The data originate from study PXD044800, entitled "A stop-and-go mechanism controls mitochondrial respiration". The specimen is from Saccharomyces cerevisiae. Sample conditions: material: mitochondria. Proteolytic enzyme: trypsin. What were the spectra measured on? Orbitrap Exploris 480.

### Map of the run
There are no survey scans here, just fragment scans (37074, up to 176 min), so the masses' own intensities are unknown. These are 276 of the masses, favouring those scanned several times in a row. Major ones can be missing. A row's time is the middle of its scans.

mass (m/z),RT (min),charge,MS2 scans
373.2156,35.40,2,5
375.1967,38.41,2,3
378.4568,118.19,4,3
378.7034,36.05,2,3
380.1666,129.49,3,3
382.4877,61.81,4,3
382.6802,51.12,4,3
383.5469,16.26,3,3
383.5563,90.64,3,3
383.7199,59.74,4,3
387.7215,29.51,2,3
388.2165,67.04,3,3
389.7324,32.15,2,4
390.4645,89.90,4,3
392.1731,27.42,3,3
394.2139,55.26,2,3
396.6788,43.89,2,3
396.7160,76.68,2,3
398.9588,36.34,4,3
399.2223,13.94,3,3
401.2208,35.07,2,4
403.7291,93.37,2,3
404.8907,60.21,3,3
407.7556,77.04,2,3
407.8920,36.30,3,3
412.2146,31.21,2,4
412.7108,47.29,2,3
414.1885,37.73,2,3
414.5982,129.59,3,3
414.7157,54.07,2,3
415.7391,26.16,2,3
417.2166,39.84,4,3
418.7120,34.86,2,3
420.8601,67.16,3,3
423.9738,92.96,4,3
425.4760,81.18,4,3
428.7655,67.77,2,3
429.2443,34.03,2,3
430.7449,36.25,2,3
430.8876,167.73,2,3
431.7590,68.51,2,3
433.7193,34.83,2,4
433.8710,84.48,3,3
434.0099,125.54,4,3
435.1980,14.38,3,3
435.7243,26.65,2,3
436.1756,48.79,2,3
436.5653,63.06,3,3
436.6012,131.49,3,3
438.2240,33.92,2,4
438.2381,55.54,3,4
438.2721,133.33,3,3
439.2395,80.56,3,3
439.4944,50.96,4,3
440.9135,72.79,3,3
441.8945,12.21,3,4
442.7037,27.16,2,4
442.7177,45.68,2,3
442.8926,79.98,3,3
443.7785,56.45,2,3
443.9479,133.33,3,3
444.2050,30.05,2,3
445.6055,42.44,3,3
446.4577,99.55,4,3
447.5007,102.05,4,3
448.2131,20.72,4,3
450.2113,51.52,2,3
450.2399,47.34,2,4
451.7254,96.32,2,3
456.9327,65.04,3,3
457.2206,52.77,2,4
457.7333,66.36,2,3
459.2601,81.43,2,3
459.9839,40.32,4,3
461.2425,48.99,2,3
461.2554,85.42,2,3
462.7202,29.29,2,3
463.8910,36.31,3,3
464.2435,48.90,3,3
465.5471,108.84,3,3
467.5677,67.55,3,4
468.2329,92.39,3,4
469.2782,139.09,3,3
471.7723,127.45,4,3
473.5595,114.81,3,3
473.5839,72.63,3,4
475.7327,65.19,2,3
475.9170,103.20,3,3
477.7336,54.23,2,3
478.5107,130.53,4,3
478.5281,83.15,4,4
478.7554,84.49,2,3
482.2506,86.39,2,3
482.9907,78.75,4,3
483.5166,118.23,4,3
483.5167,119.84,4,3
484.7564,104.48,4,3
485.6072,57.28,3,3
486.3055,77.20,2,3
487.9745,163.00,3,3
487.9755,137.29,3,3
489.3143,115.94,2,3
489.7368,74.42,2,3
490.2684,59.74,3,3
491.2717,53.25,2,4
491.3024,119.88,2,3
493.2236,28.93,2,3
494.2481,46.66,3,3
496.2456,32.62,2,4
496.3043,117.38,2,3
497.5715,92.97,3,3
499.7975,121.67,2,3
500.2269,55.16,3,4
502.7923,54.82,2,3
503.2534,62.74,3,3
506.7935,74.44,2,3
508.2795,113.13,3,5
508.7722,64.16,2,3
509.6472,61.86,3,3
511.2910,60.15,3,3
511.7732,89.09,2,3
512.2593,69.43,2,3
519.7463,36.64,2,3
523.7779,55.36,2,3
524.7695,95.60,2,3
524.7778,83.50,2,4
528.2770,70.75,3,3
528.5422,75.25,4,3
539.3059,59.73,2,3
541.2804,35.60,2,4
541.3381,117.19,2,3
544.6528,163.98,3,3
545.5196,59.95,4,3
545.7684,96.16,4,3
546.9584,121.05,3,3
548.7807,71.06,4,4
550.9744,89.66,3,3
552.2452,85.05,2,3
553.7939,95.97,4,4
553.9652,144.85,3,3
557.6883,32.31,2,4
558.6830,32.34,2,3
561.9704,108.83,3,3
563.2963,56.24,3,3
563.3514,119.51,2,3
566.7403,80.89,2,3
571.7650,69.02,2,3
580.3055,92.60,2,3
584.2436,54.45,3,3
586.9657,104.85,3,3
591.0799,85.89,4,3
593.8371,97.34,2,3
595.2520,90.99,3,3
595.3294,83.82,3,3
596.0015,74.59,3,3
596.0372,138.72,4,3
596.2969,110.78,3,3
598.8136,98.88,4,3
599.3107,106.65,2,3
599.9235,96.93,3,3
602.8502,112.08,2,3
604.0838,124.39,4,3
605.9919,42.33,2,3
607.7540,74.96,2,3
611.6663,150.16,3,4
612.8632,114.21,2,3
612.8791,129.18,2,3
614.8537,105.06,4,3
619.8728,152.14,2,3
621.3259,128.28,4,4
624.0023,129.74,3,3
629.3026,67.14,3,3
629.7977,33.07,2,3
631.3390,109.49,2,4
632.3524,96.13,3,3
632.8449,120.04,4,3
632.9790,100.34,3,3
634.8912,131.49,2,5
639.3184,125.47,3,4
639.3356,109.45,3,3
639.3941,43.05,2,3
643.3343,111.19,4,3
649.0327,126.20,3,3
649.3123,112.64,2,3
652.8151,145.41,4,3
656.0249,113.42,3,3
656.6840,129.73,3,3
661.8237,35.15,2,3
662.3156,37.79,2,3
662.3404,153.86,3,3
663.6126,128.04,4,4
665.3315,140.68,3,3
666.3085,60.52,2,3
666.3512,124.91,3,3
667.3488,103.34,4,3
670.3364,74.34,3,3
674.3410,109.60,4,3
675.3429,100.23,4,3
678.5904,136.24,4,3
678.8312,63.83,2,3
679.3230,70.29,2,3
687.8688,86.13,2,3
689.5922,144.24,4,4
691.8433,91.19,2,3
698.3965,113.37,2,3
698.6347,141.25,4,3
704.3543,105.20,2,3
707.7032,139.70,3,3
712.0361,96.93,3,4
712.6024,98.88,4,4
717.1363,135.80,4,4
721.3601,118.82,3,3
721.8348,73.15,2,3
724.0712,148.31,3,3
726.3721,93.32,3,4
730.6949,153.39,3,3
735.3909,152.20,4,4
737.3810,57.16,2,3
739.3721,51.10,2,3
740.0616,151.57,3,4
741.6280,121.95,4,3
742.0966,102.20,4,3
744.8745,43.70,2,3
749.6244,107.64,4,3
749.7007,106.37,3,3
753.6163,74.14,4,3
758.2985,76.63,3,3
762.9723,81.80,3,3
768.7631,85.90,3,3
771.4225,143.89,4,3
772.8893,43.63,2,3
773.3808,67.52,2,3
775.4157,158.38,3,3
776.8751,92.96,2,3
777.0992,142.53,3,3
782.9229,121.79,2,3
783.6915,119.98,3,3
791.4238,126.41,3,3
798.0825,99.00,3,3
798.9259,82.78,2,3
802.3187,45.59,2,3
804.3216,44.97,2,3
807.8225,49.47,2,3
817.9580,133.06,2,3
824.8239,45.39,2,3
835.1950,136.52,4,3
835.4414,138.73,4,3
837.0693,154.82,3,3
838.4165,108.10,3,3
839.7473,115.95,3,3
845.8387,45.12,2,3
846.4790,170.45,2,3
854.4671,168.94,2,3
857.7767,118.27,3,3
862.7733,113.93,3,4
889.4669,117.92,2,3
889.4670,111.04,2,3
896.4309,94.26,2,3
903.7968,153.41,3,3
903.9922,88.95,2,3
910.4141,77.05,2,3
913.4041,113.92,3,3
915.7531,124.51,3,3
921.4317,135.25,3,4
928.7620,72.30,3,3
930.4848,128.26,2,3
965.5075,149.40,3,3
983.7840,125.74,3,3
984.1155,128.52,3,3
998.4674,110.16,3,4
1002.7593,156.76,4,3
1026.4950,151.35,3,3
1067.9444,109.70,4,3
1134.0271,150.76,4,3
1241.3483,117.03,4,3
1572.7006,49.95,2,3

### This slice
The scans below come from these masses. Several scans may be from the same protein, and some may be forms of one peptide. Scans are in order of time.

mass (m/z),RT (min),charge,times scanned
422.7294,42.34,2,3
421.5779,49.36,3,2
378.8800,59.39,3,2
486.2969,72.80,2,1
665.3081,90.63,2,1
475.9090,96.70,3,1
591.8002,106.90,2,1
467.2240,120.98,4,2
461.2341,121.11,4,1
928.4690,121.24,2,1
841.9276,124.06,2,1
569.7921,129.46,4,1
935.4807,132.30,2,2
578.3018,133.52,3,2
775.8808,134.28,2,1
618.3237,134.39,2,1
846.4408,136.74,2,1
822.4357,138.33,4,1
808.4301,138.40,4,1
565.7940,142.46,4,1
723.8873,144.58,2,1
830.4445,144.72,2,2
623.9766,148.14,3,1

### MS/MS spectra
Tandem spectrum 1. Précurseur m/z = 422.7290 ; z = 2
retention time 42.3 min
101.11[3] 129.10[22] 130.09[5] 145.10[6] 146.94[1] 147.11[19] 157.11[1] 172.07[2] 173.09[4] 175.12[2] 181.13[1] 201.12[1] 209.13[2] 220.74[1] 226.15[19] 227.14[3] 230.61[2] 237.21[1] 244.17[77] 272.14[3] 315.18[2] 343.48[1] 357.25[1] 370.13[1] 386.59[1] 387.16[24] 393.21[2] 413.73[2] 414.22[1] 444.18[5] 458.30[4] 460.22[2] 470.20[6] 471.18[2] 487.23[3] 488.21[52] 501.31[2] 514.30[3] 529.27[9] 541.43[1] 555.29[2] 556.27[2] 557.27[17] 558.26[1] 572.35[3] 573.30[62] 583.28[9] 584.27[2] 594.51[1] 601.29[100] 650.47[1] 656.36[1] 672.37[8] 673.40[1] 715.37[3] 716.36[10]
Suggested sequence: RDDTLPK, confident
What each peak is: 601.29 is b5, 244.17 is y2, 573.30 is a5, 488.21 is b4, 387.16 is b3, 129.10 is y1-H2O, 226.15 is y2-H2O, 147.11 is y1, 583.28 is b5-H2O, 470.20 is b4-H2O, 130.09 is y1-NH3, 458.30 is y4, 101.11 is immonium K, 227.14 is y2-NH3, 272.14 is b2, 584.27 is b5-NH3, 414.22 is precursor-NH3^2+, 357.25 is y3

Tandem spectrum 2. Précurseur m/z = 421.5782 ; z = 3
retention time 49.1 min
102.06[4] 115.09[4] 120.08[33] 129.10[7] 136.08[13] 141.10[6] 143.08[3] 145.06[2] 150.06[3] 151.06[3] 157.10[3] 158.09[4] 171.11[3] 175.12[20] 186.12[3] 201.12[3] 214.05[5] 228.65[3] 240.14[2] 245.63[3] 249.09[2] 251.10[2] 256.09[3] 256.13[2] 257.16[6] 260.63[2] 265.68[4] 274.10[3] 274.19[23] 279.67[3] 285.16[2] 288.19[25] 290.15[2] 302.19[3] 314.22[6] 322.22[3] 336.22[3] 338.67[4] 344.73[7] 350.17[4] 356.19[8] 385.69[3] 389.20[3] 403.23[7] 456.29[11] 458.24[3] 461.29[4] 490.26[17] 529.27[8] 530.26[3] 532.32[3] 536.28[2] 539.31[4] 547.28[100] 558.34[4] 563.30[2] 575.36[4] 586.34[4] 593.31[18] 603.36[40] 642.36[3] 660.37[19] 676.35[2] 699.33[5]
Suggested sequence: [+57.0215]-KKAAFLGSEVR, tentative / K[+57.0215]KAAFLGSEVR, doubtful / KK[+57.0215]AAFLGSEVR, doubtful
The site of the modification is ambiguous.
What each peak is (first sequence): 547.28 is y5, 603.36 is b5, 120.08 is immonium F, 274.19 is y2, 175.12 is y1, 660.37 is y6, 490.26 is y4, 456.29 is b4, 529.27 is y5-H2O, 403.23 is y3, 314.22 is b2, 257.16 is y2-NH3, 102.06 is immonium E, 115.09 is internal AA-CO, 539.31 is y10^2+, 158.09 is y1-NH3, 575.36 is a5, 586.34 is b5-NH3, 642.36 is y6-H2O, 171.11 is internal LG, 256.09 is internal GSE-H2O, 186.12 is b1, 530.26 is y5-NH3, 274.10 is internal GSE, 302.19 is b5^2+, 245.63 is y4^2+, 228.65 is b4^2+, 143.08 is internal AA, 290.15 is internal AAF, 145.06 is internal GS

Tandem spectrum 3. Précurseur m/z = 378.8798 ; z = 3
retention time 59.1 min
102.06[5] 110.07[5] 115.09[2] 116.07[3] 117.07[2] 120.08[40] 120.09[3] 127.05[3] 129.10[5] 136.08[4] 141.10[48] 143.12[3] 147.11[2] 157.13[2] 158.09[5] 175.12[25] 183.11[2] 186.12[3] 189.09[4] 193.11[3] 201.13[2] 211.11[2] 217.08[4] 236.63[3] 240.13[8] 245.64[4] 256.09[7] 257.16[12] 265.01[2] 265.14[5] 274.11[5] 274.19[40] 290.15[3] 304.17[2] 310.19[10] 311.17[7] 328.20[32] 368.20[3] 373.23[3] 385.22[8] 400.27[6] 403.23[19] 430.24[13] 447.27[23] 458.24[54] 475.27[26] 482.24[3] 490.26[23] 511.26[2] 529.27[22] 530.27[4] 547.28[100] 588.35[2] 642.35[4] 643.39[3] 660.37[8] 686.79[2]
Suggested sequence: [+57.0215]-KAAFLGSEVR, tentative / K[+57.0215]AAFLGSEVR, tentative
The site of the modification is ambiguous.
What each peak is (first sequence): 547.28 is y5, 458.24 is b4-NH3, 120.08 is b2-H2O^2+, 274.19 is y2, 328.20 is b3, 475.27 is b4, 175.12 is y1, 490.26 is y4, 447.27 is a4, 529.27 is y5-H2O, 403.23 is y3, 257.16 is b2, 310.19 is b3-H2O, 660.37 is y6, 240.13 is b2-NH3, 385.22 is y3-H2O, 256.09 is internal GSE-H2O, 311.17 is b3-NH3, 265.14 is y5-H2O^2+, 102.06 is immonium E, 158.09 is y1-NH3, 274.11 is internal GSE, 245.64 is y4^2+, 217.08 is internal SE, 642.35 is y6-H2O, 189.09 is internal SE-CO, 290.15 is internal AAF, 236.63 is y4-H2O^2+, 193.11 is y3-H2O^2+, 186.12 is b1, 588.35 is b5

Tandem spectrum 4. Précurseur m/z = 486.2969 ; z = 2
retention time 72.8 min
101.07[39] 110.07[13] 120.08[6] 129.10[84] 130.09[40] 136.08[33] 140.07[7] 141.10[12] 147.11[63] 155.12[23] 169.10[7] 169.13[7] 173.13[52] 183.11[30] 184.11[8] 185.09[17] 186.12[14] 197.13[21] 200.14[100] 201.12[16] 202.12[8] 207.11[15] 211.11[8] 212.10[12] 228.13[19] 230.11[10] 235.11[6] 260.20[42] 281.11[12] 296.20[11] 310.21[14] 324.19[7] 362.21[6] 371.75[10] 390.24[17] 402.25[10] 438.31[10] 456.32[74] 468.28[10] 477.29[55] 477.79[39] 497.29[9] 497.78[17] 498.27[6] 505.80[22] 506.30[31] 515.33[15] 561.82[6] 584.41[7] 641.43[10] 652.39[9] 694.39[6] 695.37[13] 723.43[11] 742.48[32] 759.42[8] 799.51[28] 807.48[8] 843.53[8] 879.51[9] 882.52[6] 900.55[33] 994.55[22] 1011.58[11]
Suggested sequence: QTGTKPVLK, confident
What each peak is: 129.10 is y1-H2O, 456.32 is y4, 147.11 is y1, 477.29 is precursor-H2O^2+, 260.20 is y2, 130.09 is y1-NH3, 477.79 is precursor-NH3^2+, 101.07 is a1, 742.48 is y7, 310.21 is internal PVL, 695.37 is b7-NH3, 212.10 is b2-H2O, 371.75 is y7^2+, 438.31 is y4-H2O, 230.11 is b2, 202.12 is a2, 807.48 is b8-H2O, 843.53 is y8, 584.41 is y5, 694.39 is b7-H2O, 498.27 is b5-H2O

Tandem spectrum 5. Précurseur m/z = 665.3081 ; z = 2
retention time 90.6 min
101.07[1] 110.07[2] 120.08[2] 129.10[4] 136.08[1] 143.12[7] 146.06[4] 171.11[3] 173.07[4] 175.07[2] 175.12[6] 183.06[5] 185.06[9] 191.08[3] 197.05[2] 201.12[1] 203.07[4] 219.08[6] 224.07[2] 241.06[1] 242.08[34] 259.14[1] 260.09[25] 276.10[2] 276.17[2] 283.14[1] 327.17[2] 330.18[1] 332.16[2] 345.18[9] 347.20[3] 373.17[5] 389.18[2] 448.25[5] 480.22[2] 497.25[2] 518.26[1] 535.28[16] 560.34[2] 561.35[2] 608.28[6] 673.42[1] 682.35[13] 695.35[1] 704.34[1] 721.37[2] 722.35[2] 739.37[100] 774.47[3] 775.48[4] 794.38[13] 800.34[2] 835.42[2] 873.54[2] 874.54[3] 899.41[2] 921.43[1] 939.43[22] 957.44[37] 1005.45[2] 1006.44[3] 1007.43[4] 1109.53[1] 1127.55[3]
Suggested sequence: DSGLW[+31.9898]GFSTATR, fairly confident
What each peak is: 739.37 is y7, 957.44 is y8, 242.08 is b3-H2O, 260.09 is b3, 939.43 is y8-H2O, 535.28 is y5, 682.35 is y6, 345.18 is a4, 185.06 is b2-H2O, 143.12 is internal GL-CO, 175.12 is y1, 373.17 is b4, 448.25 is y4, 203.07 is b2, 347.20 is y3, 171.11 is internal GL, 1127.55 is y10, 276.17 is y2, 722.35 is y7-NH3, 175.07 is a2, 389.18 is internal GLW[+31.9898], 120.08 is immonium F, 721.37 is y7-H2O, 276.10 is internal W[+31.9898]G, 332.16 is internal LW[+31.9898], 518.26 is y5-NH3, 330.18 is y3-NH3, 259.14 is y2-NH3, 1109.53 is y10-H2O

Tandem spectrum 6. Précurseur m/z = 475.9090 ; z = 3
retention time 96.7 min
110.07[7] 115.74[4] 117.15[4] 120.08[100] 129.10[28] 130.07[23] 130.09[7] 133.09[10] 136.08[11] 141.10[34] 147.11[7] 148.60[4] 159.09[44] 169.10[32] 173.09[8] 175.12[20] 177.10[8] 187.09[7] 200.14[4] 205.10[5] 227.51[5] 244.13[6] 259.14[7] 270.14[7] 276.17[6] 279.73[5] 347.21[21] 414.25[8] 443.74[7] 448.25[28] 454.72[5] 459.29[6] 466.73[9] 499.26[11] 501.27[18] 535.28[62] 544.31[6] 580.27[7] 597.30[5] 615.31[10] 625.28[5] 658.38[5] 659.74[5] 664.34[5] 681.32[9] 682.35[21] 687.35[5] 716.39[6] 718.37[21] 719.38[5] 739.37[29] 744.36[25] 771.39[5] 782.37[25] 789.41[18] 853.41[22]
Compared with scan 5, the neutral mass is about 96.10 Da heavier. The peaks in common include that scan's y1, y2, y3, y4, y5, y6 and y7.
Suggested sequence: KDSGLWGFSTATR, confident
What each peak is: 120.08 is immonium F, 535.28 is y5, 159.09 is immonium W, 739.37 is y7, 448.25 is y4, 744.36 is b7, 682.35 is y6, 347.21 is y3, 175.12 is y1, 501.27 is b5, 173.09 is internal TA, 177.10 is internal GF-CO, 259.14 is y2-NH3, 244.13 is b2, 276.17 is y2, 687.35 is b6, 454.72 is y8-NH3^2+, 205.10 is internal GF, 664.34 is y6-H2O

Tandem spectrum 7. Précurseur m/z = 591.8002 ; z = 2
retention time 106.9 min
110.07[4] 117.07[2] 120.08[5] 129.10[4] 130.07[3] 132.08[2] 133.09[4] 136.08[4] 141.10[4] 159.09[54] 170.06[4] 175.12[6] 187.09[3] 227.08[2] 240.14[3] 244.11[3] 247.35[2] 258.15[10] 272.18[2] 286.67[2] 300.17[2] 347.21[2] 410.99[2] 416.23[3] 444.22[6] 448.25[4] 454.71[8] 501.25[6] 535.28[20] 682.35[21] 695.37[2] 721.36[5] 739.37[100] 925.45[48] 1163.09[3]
Compared with scan 6, this peptide measures about 243.12 Da lighter. Recurring here: that scan's y1, y3, y4, y5, y6 and y7. Shifted by that mass: scan 6's b5 to 258.15 (b3 here), b6 to 444.22 (b4 here), b7 to 501.25 (b5 here).
Suggested sequence: SGLWGFSTATR, confident
What each peak is: 739.37 is y7, 159.09 is immonium W, 925.45 is y8, 682.35 is y6, 535.28 is y5, 258.15 is b3, 454.71 is y8-NH3^2+, 444.22 is b4, 175.12 is y1, 501.25 is b5, 120.08 is immonium F, 721.36 is y7-H2O, 448.25 is y4, 416.23 is a4, 244.11 is internal WG, 240.14 is b3-H2O, 272.18 is internal LW-CO, 347.21 is y3, 300.17 is internal LW, 117.07 is a2

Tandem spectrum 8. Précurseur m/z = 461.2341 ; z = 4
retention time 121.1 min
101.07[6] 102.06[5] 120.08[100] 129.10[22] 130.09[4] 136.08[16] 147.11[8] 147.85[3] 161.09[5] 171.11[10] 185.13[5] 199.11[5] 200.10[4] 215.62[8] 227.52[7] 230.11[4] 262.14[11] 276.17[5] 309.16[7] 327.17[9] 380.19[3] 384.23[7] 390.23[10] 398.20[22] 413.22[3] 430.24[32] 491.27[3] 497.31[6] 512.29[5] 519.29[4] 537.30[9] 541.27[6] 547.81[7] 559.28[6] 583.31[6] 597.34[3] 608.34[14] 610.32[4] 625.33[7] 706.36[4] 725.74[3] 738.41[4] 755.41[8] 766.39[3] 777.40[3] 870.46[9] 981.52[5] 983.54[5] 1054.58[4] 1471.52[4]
Suggested sequence: LAAQIFGSYNAFEPASR, fairly confident
What each peak is: 120.08 is immonium F, 430.24 is y4, 136.08 is immonium Y, 215.62 is y4^2+, 384.23 is b4, 497.31 is b5, 101.07 is immonium Q, 559.28 is y5, 541.27 is y5-H2O, 102.06 is immonium E, 185.13 is b2, 200.10 is internal AQ, 706.36 is y6, 380.19 is y7-H2O^2+, 777.40 is y7, 413.22 is y4-NH3

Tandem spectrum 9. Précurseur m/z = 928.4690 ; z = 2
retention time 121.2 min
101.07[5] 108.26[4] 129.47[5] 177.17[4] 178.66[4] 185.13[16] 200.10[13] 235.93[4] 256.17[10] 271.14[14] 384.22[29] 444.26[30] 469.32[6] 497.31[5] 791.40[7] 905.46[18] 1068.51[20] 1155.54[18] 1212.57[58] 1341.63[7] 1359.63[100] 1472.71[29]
Compared with scan 8, the neutral mass is about 14.02 Da heavier. Shared peaks include that scan's b2, b4 and b5. Moved by the same mass: that scan's y4 to 444.26, y7 to 791.40.
Suggested sequence: LAAQIFGSYNAFEPASR[+14.0157], leaning / LAAQIFGSYNAFE[+14.0157]PASR, doubtful
The site of the modification is ambiguous.
What each peak is (first sequence): 1359.63 is y12, 1212.57 is y11, 444.26 is y4, 384.22 is b4, 1472.71 is y13, 1068.51 is y9, 1155.54 is y10, 905.46 is y8, 185.13 is b2, 271.14 is internal AAQ, 200.10 is internal AQ, 256.17 is b3, 791.40 is y7, 1341.63 is y12-H2O, 469.32 is a5, 101.07 is immonium Q, 497.31 is b5

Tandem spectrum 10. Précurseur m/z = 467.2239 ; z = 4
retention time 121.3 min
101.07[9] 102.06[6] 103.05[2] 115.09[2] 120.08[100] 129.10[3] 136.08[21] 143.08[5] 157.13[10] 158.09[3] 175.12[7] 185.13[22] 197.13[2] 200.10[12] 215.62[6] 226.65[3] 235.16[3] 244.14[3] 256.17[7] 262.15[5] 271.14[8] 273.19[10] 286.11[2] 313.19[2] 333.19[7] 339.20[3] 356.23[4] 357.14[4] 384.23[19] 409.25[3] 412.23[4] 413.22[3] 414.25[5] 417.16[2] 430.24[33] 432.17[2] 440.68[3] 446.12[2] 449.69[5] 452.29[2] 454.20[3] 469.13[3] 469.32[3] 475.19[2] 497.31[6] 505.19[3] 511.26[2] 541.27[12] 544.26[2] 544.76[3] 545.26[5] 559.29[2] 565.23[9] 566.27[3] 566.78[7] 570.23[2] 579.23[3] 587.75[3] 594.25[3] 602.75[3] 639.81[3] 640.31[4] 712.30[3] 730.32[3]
Against scan 8, this peptide measures about 23.96 Da heavier. The peaks in common include scan 8's b2, b4, b5, y4 and y4^2+. Shifted by that mass: that scan's y6 to 730.32.
Suggested sequence: LAAQIFGSYNAFEPASR + an aluminium ion in place of three protons (+23.958 Da) (site open), fairly confident
What each peak is: 120.08 is immonium F, 430.24 is y4, 185.13 is b2, 136.08 is immonium Y, 384.23 is b4, 200.10 is internal AQ, 157.13 is a2, 565.23 is y5-H2O, 101.07 is immonium Q, 271.14 is internal AAQ, 333.19 is y3, 175.12 is y1, 256.17 is b3, 215.62 is y4^2+, 497.31 is b5, 262.15 is y2, 449.69 is y8-NH3^2+, 143.08 is internal AA, 356.23 is a4, 357.14 is y6-NH3^2+, 412.23 is y4-H2O, 730.32 is y6, 158.09 is y1-NH3, 244.14 is y2-H2O, 602.75 is y11-H2O^2+, 712.30 is y6-H2O, 115.09 is internal AA-CO, 313.19 is internal AQI

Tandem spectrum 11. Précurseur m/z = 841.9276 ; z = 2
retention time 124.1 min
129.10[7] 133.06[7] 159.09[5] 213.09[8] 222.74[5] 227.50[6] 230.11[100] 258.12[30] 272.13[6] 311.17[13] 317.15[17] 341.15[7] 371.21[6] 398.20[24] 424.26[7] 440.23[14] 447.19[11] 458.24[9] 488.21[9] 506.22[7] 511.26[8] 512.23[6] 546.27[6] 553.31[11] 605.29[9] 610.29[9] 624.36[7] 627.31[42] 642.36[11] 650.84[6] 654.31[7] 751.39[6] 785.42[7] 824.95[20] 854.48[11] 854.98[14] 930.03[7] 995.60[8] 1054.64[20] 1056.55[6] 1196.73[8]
Suggested sequence: AWISLAVEGEPVNSPN, fairly confident
What each peak is: 230.11 is y2, 627.31 is y6, 258.12 is b2, 398.20 is internal PVNS, 317.15 is y3, 440.23 is b4-H2O, 311.17 is internal PVN, 553.31 is b5-H2O, 642.36 is b6, 610.29 is y6-NH3, 458.24 is b4, 213.09 is y2-NH3, 133.06 is y1, 624.36 is b6-H2O, 371.21 is b3, 159.09 is immonium W

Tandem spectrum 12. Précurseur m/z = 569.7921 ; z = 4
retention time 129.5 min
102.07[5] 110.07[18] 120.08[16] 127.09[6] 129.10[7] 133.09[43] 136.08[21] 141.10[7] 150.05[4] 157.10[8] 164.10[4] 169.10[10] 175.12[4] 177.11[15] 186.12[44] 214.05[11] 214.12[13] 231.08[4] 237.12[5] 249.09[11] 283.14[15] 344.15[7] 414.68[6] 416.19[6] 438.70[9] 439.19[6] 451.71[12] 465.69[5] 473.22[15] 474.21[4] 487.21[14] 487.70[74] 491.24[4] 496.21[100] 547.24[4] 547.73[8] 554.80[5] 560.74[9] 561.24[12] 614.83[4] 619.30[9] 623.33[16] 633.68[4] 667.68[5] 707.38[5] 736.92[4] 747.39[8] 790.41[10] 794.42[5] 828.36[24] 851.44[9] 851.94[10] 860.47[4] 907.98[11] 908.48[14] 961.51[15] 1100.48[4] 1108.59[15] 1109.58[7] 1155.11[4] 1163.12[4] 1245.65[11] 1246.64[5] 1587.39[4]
Suggested sequence: NVTM[+15.9949]IDDLIHFTLKQW[+15.9949]NR, leaning
What each peak is: 186.12 is a2, 110.07 is immonium H, 623.33 is y9^2+, 120.08 is immonium F, 1108.59 is y8, 961.51 is y7, 908.48 is y14^2+ iso1, 214.12 is b2, 907.98 is y14^2+, 1245.65 is y9, 851.94 is y13^2+ iso1, 619.30 is y4, 851.44 is y13^2+, 747.39 is y5, 344.15 is internal IDD, 554.80 is y8^2+, 860.47 is y6, 491.24 is y3, 175.12 is y1, 474.21 is y3-NH3

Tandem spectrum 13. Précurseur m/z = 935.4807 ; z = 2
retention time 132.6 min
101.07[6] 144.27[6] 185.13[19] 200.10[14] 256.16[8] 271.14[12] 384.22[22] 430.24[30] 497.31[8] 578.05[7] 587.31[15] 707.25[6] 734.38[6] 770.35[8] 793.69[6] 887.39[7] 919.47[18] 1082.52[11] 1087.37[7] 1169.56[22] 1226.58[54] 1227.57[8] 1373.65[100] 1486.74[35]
Compared with scan 8, the neutral mass is about 28.04 Da heavier. Recurring here: scan 8's b2, b4 and b5. Moved by the same mass: scan 8's y5 to 587.31.
Suggested sequence: LAAQIFGSYNAFE[+14.0157]PASR[+14.0157], fairly confident
What each peak is: 1373.65 is y12, 1226.58 is y11, 1486.74 is y13, 1169.56 is y10, 384.22 is b4, 185.13 is b2, 919.47 is y8, 587.31 is y5, 200.10 is internal AQ, 271.14 is internal AAQ, 1082.52 is y9, 497.31 is b5, 256.16 is b3, 101.07 is immonium Q, 734.38 is y6

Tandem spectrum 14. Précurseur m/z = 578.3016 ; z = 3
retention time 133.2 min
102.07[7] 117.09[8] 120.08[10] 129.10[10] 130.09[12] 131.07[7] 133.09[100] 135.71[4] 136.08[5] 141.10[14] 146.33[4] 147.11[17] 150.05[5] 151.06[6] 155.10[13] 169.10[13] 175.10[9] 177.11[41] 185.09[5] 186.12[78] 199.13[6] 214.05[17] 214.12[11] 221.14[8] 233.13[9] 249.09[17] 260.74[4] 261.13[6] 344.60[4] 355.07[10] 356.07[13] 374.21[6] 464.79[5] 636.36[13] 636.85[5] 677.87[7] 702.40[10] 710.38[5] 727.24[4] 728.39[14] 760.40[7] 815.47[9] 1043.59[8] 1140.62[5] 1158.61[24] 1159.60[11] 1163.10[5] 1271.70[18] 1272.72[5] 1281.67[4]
Suggested sequence: NVTM[+15.9949]IDDLIH[+57.0215]FTLK, leaning
What each peak is: 186.12 is a2, 1158.61 is y9, 1271.70 is y10, 147.11 is y1, 728.39 is y12-CH4SO^2+, 636.36 is y10^2+, 130.09 is y1-NH3, 214.12 is b2, 120.08 is immonium F, 702.40 is y5, 129.10 is y1-H2O, 815.47 is y6, 1043.59 is y8, 760.40 is y12^2+, 1140.62 is y9-H2O, 464.79 is y7^2+

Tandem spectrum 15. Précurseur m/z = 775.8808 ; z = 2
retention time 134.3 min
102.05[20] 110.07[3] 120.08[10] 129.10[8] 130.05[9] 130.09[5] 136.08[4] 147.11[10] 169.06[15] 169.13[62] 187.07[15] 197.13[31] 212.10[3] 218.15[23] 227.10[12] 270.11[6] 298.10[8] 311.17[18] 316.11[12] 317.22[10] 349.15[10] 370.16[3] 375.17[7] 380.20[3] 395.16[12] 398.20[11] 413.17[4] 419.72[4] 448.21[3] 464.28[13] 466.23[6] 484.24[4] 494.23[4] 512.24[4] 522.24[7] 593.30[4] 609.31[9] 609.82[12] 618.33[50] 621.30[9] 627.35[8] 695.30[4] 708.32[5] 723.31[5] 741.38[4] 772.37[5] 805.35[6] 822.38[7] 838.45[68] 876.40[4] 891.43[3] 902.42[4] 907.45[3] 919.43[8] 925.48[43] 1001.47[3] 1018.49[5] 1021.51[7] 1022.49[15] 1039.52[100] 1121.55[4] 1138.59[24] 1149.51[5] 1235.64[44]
Suggested sequence: EGEPVNSPNYFVAK, confident
What each peak is: 1039.52 is y9, 838.45 is y7, 169.13 is internal PV-CO, 618.33 is y11^2+, 1235.64 is y11, 925.48 is y8, 197.13 is internal PV, 1138.59 is y10, 218.15 is y2, 102.05 is a1, 311.17 is internal PVN, 169.06 is b2-H2O, 1022.49 is y9-NH3, 187.07 is b2, 464.28 is y4, 609.82 is y11-NH3^2+, 395.16 is b4-H2O, 316.11 is b3, 227.10 is internal EP, 398.20 is internal PVNS, 147.11 is y1, 120.08 is immonium F, 317.22 is y3, 621.30 is internal PNYFV, 129.10 is y1-H2O, 627.35 is y5, 298.10 is b3-H2O, 375.17 is internal PNY, 522.24 is internal PNYF, 1021.51 is y9-H2O, 130.09 is y1-NH3, 695.30 is b7-H2O, 741.38 is y6, 136.08 is immonium Y, 1121.55 is y10-NH3, 413.17 is b4, 512.24 is b5, 484.24 is a5, 419.72 is y7^2+, 212.10 is internal PN

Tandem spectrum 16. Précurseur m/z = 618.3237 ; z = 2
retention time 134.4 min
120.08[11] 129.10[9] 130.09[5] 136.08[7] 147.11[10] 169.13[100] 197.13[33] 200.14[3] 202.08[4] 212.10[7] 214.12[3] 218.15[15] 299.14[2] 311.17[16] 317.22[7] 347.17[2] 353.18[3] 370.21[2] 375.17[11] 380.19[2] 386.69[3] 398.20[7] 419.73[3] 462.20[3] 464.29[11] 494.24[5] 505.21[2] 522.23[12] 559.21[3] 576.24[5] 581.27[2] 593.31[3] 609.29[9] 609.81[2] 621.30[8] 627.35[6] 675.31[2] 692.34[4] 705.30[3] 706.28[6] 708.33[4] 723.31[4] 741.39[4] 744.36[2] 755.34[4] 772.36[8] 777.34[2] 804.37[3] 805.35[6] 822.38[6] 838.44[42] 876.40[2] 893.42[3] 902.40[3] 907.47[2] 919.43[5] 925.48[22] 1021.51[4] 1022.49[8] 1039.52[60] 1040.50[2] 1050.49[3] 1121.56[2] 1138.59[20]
Relative to scan 15, the neutral mass is about 315.11 Da lighter. The peaks in common include scan 15's y4, y5, y6, y7, y7^2+, y8, y9 and y10. Shifted by that mass: scan 15's b5 to 197.13 (b2 here).
Suggested sequence: PVNSPNYFVAK, confident
What each peak is: 169.13 is a2, 1039.52 is y9, 838.44 is y7, 197.13 is b2, 925.48 is y8, 1138.59 is y10, 311.17 is b3, 218.15 is y2, 522.23 is internal PNYF, 464.29 is y4, 375.17 is internal PNY, 120.08 is immonium F, 147.11 is y1, 609.29 is b6, 129.10 is y1-H2O, 621.30 is internal PNYFV, 1022.49 is y9-NH3, 772.36 is b7, 317.22 is y3, 212.10 is internal PN, 398.20 is b4, 136.08 is immonium Y, 627.35 is y5, 919.43 is b8, 130.09 is y1-NH3, 741.39 is y6, 1021.51 is y9-H2O, 202.08 is internal NS, 692.34 is internal PNYFVA, 755.34 is b7-NH3, 462.20 is internal SPNY, 214.12 is internal VN, 419.73 is y7^2+, 902.40 is b8-NH3, 200.14 is y2-H2O, 370.21 is a4, 907.47 is y8-H2O, 1121.56 is y10-NH3, 609.81 is precursor-NH3^2+, 744.36 is a7, 380.19 is b4-H2O, 299.14 is internal NSP

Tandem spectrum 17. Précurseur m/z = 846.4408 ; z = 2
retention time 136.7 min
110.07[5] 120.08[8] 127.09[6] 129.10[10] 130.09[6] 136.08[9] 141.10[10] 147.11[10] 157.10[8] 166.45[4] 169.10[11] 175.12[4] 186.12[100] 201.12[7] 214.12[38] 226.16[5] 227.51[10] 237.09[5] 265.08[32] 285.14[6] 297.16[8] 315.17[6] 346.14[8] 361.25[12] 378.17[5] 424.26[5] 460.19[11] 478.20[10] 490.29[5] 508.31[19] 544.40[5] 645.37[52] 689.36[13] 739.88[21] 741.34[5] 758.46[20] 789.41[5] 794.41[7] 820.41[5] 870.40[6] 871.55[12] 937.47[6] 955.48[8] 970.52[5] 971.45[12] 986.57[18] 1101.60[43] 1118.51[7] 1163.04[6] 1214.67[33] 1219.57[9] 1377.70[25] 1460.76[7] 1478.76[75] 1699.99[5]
Suggested sequence: NVTM[+31.9898]IDDLIHFTLK, fairly confident
What each peak is: 186.12 is a2, 1478.76 is y12, 645.37 is y5, 1101.60 is y9, 214.12 is b2, 1214.67 is y10, 265.08 is internal TM[+31.9898], 1377.70 is y11, 739.88 is y12^2+, 758.46 is y6, 508.31 is y4, 986.57 is y8, 689.36 is y11^2+, 361.25 is y3, 871.55 is y7, 460.19 is b4-H2O, 129.10 is y1-H2O, 147.11 is y1, 478.20 is b4, 297.16 is b3-H2O, 120.08 is immonium F, 1460.76 is y12-H2O, 201.12 is internal VT, 315.17 is b3, 285.14 is internal HF, 130.09 is y1-NH3, 110.07 is immonium H, 237.09 is internal TM[+31.9898]-CO, 490.29 is y4-H2O, 789.41 is y13^2+, 378.17 is internal TM[+31.9898]I

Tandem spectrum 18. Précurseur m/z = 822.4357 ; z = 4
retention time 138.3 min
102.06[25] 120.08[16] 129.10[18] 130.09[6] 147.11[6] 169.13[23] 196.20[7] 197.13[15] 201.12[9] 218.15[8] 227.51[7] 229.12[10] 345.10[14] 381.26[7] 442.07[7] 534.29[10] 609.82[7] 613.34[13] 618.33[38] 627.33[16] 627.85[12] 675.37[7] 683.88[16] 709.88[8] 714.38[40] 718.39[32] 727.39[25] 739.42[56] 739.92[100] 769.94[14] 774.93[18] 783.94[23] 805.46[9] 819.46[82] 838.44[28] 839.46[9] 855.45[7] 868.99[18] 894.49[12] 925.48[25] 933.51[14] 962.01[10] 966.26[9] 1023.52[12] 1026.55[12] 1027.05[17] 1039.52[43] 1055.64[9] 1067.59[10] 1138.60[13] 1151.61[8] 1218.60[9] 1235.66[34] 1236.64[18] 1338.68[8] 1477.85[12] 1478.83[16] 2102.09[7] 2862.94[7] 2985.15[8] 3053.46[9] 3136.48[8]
Compared with scan 15, this peptide measures about 1735.97 Da heavier. Shared peaks include that scan's y1, y2, y7, y8, y9, y10, y11 and y11^2+.
Suggested sequence: LRDDTLPK[+57.0215]AWISLAVEGEPVNSPNYFVAK, leaning
What each peak is: 819.46 is b14^2+, 1039.52 is y9, 714.38 is b6, 618.33 is y11^2+, 1235.66 is y11, 718.39 is b12-H2O^2+, 838.44 is y7, 102.06 is immonium E, 727.39 is b12^2+, 925.48 is y8, 169.13 is internal PV-CO, 783.94 is b13^2+, 129.10 is y1-H2O, 1236.64 is b10-NH3, 868.99 is b15^2+, 774.93 is b13-H2O^2+, 1027.05 is b18^2+ iso1, 120.08 is immonium F, 683.88 is b11^2+, 627.33 is b10^2+, 197.13 is internal PV, 933.51 is b16^2+, 1138.60 is y10, 1026.55 is b18^2+, 1067.59 is b9, 962.01 is b17^2+, 534.29 is b9^2+, 229.12 is internal VE, 201.12 is y2-NH3, 218.15 is y2, 675.37 is b11-NH3^2+, 147.11 is y1, 130.09 is y1-NH3

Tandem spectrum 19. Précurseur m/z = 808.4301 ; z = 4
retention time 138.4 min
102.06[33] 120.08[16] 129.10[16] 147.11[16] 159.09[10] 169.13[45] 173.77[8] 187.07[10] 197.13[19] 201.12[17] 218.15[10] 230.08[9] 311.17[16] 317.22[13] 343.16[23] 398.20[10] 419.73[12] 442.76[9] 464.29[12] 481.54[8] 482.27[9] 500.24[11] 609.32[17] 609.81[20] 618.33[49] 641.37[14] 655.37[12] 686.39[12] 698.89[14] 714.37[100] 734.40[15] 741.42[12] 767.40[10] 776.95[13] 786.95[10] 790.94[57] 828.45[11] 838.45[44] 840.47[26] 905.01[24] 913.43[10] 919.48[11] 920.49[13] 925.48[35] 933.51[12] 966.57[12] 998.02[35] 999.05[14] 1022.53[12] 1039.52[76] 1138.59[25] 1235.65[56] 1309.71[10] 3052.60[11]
Suggested sequence: LRDDTLPKAWISLAVEGEPVNSPNYFVAK with an M+1 precursor, confident
What each peak is: 714.37 is b6, 1039.52 is y9, 790.94 is b14^2+, 1235.65 is y11, 618.33 is y11^2+, 169.13 is internal PV-CO, 838.45 is y7, 925.48 is y8, 998.02 is b18^2+, 102.06 is immonium E, 840.47 is b15^2+, 1138.59 is y10, 905.01 is b16^2+, 609.81 is y11-NH3^2+, 197.13 is internal PV, 609.32 is y11-H2O^2+, 201.12 is y2-NH3, 120.08 is immonium F, 311.17 is internal PVN, 129.10 is y1-H2O, 147.11 is y1, 698.89 is b12^2+, 317.22 is y3, 686.39 is a6, 419.73 is y7^2+, 933.51 is b17^2+, 655.37 is b11^2+, 464.29 is y4, 500.24 is b4, 1309.71 is b11, 398.20 is internal PVNS, 218.15 is y2, 187.07 is internal EG, 159.09 is immonium W

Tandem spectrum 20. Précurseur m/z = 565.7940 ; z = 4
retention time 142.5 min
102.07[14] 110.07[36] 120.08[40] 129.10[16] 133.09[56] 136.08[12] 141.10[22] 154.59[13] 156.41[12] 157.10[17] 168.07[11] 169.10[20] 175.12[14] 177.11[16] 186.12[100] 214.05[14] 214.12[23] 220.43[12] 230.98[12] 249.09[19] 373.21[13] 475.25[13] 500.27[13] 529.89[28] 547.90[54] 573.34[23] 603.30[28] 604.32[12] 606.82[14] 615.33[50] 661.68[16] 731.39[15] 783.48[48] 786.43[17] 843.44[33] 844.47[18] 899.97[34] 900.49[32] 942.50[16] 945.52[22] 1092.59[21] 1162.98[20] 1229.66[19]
Suggested sequence: NVTM[+15.9949]IDDLIHFTLKQWNR, confident
What each peak is: 186.12 is a2, 615.33 is y9^2+, 120.08 is immonium F, 110.07 is immonium H, 899.97 is y14^2+, 843.44 is y13^2+, 603.30 is y4, 214.12 is b2, 945.52 is y7, 1092.59 is y8, 1229.66 is y9, 844.47 is y6, 731.39 is y5, 175.12 is y1, 606.82 is y9-NH3^2+, 475.25 is y3

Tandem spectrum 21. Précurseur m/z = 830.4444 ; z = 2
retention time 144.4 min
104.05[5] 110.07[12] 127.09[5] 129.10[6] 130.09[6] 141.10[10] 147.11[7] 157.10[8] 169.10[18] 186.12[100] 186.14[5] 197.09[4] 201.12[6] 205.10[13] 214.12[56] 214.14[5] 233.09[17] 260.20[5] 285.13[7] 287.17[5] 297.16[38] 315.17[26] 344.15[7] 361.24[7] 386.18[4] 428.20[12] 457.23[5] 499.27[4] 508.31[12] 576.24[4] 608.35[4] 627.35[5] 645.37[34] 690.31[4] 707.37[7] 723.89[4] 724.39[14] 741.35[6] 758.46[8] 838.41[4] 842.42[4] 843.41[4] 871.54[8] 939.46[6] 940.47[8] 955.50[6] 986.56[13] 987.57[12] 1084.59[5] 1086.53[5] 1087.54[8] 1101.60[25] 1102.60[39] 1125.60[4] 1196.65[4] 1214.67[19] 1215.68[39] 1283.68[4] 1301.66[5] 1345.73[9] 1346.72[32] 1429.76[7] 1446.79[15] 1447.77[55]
Against scan 17, this peptide measures about 31.99 Da lighter. Recurring here: that scan's y3, y4, y5, y6, y7, y8, y9 and y10. Shifted by that mass, divided by the ion's charge: that scan's y11 to 1345.73, y12^2+ to 723.89.
Suggested sequence: NVTMIDDLIHFTLK, confident
What each peak is: 186.12 is a2, 214.12 is b2, 297.16 is b3-H2O, 645.37 is y5, 315.17 is b3, 1101.60 is y9, 1214.67 is y10, 233.09 is internal TM, 986.56 is y8, 205.10 is internal TM-CO, 110.07 is immonium H, 508.31 is y4, 428.20 is b4-H2O, 1345.73 is y11, 758.46 is y6, 871.54 is y7, 1429.76 is y12-NH3, 344.15 is internal IDD, 361.24 is y3, 285.13 is internal HF, 147.11 is y1, 201.12 is internal VT, 129.10 is y1-H2O, 130.09 is y1-NH3, 457.23 is internal IDDL, 287.17 is a3, 627.35 is y5-H2O, 104.05 is immonium M, 260.20 is y2, 386.18 is internal HFT, 723.89 is y12^2+, 499.27 is internal IHFT, 197.09 is b2-NH3

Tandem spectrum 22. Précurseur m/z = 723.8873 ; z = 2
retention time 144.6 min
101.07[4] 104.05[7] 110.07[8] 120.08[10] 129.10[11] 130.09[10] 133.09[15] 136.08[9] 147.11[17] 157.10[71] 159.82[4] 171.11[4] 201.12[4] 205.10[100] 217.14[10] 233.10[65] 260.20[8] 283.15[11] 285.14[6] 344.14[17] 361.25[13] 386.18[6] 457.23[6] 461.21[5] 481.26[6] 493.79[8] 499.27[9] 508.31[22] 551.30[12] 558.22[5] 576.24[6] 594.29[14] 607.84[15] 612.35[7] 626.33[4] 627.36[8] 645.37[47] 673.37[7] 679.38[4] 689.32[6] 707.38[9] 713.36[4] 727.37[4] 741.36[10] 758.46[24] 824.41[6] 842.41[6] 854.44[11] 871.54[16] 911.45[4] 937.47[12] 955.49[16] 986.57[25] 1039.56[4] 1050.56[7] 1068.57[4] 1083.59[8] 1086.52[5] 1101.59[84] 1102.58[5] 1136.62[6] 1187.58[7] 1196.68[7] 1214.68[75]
Compared with scan 21, the neutral mass is about 213.11 Da lighter. Recurring here: scan 21's y3, y4, y5, y6, y7, y8, y9 and y10.
Suggested sequence: TMIDDLIHFTLK, confident
What each peak is: 205.10 is a2, 1101.59 is y9, 1214.68 is y10, 233.10 is b2, 645.37 is y5, 986.57 is y8, 758.46 is y6, 508.31 is y4, 147.11 is y1, 344.14 is internal IDD, 871.54 is y7, 607.84 is y10^2+, 594.29 is b10^2+, 361.25 is y3, 551.30 is y9^2+, 129.10 is y1-H2O, 130.09 is y1-NH3, 120.08 is immonium F, 499.27 is internal IHFT, 110.07 is immonium H, 260.20 is y2, 1083.59 is y9-H2O, 493.79 is y8^2+, 627.36 is y5-H2O, 1196.68 is y10-H2O, 1187.58 is b10, 673.37 is y11^2+, 104.05 is immonium M, 285.14 is internal HF, 457.23 is internal IDDL, 689.32 is b6, 386.18 is internal HFT, 461.21 is b4, 1086.52 is b9, 558.22 is b5-H2O

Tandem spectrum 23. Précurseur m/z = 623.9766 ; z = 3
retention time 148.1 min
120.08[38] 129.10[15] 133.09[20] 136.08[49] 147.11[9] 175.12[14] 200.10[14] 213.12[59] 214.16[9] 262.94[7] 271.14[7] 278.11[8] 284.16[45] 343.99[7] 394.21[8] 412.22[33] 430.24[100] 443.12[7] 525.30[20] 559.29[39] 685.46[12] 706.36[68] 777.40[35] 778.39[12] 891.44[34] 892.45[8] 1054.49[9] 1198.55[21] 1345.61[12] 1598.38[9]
Relative to scan 8, the neutral mass is about 28.00 Da heavier. The peaks in common include that scan's y4, y5 and y6. Shifted by that mass: that scan's b4 to 412.22, b5 to 525.30.
Suggested sequence: [+27.9949]-LAAQIFGSYNAFEPASR, fairly confident
What each peak is: 430.24 is y4, 706.36 is y6, 213.12 is b2, 136.08 is immonium Y, 284.16 is b3, 559.29 is y5, 120.08 is immonium F, 891.44 is y8, 412.22 is b4, 1198.55 is y11, 525.30 is b5, 175.12 is y1, 200.10 is internal AQ, 1345.61 is y12, 1054.49 is y9, 394.21 is b4-H2O, 278.11 is internal YN, 271.14 is y5-H2O^2+

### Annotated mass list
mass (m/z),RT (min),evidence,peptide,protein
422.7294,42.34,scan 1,RDDTLPK,COR1
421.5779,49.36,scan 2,[+57.0215]-KKAAFLGSEVR (site uncertain),COR1
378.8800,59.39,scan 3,[+57.0215]-KAAFLGSEVR (site uncertain),COR1
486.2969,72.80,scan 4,QTGTKPVLK,COR1
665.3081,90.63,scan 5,DSGLW[+31.9898]GFSTATR,COR1
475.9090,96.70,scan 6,KDSGLWGFSTATR,COR1
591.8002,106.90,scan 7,SGLWGFSTATR,COR1
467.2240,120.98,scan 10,"LAAQIFGSYNAFEPASR and an aluminium ion in place of three protons (+23.958 Da), position not fixed by the fragments",COR1
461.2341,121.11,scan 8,LAAQIFGSYNAFEPASR,COR1
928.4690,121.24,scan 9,LAAQIFGSYNAFEPASR[+14.0157] (site uncertain),COR1
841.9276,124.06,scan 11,AWISLAVEGEPVNSPN,COR1
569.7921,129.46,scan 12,NVTM[+15.9949]IDDLIHFTLKQW[+15.9949]NR (uncertain),"COR1, if the peptide is right"
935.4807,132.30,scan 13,LAAQIFGSYNAFE[+14.0157]PASR[+14.0157],COR1
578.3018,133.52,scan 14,NVTM[+15.9949]IDDLIH[+57.0215]FTLK (uncertain),"COR1, if the peptide is right"
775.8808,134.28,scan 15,EGEPVNSPNYFVAK,COR1
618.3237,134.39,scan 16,PVNSPNYFVAK,COR1
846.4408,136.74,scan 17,NVTM[+31.9898]IDDLIHFTLK,COR1
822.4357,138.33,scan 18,LRDDTLPK[+57.0215]AWISLAVEGEPVNSPNYFVAK (uncertain),"COR1, if the peptide is right"
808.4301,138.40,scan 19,LRDDTLPKAWISLAVEGEPVNSPNYFVAK with an M+1 precursor,COR1
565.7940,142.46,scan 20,NVTM[+15.9949]IDDLIHFTLKQWNR,COR1
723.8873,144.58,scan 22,TMIDDLIHFTLK,COR1
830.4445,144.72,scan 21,NVTMIDDLIHFTLK,COR1
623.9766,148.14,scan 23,[+27.9949]-LAAQIFGSYNAFEPASR,COR1

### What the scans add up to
- Scans 1, 2, 3, 4, 5, 6, 7, 8, 9, 10, 11, 13, 15, 16, 17, 19, 20, 21, 22 and 23: 15 peptides of Cytochrome b-c1 complex subunit 1, mitochondrial (COR1, P07256). These scans cover residues 231-296 and 323-353 of its 457 residues. Scans 12, 14 and 18 may belong here too.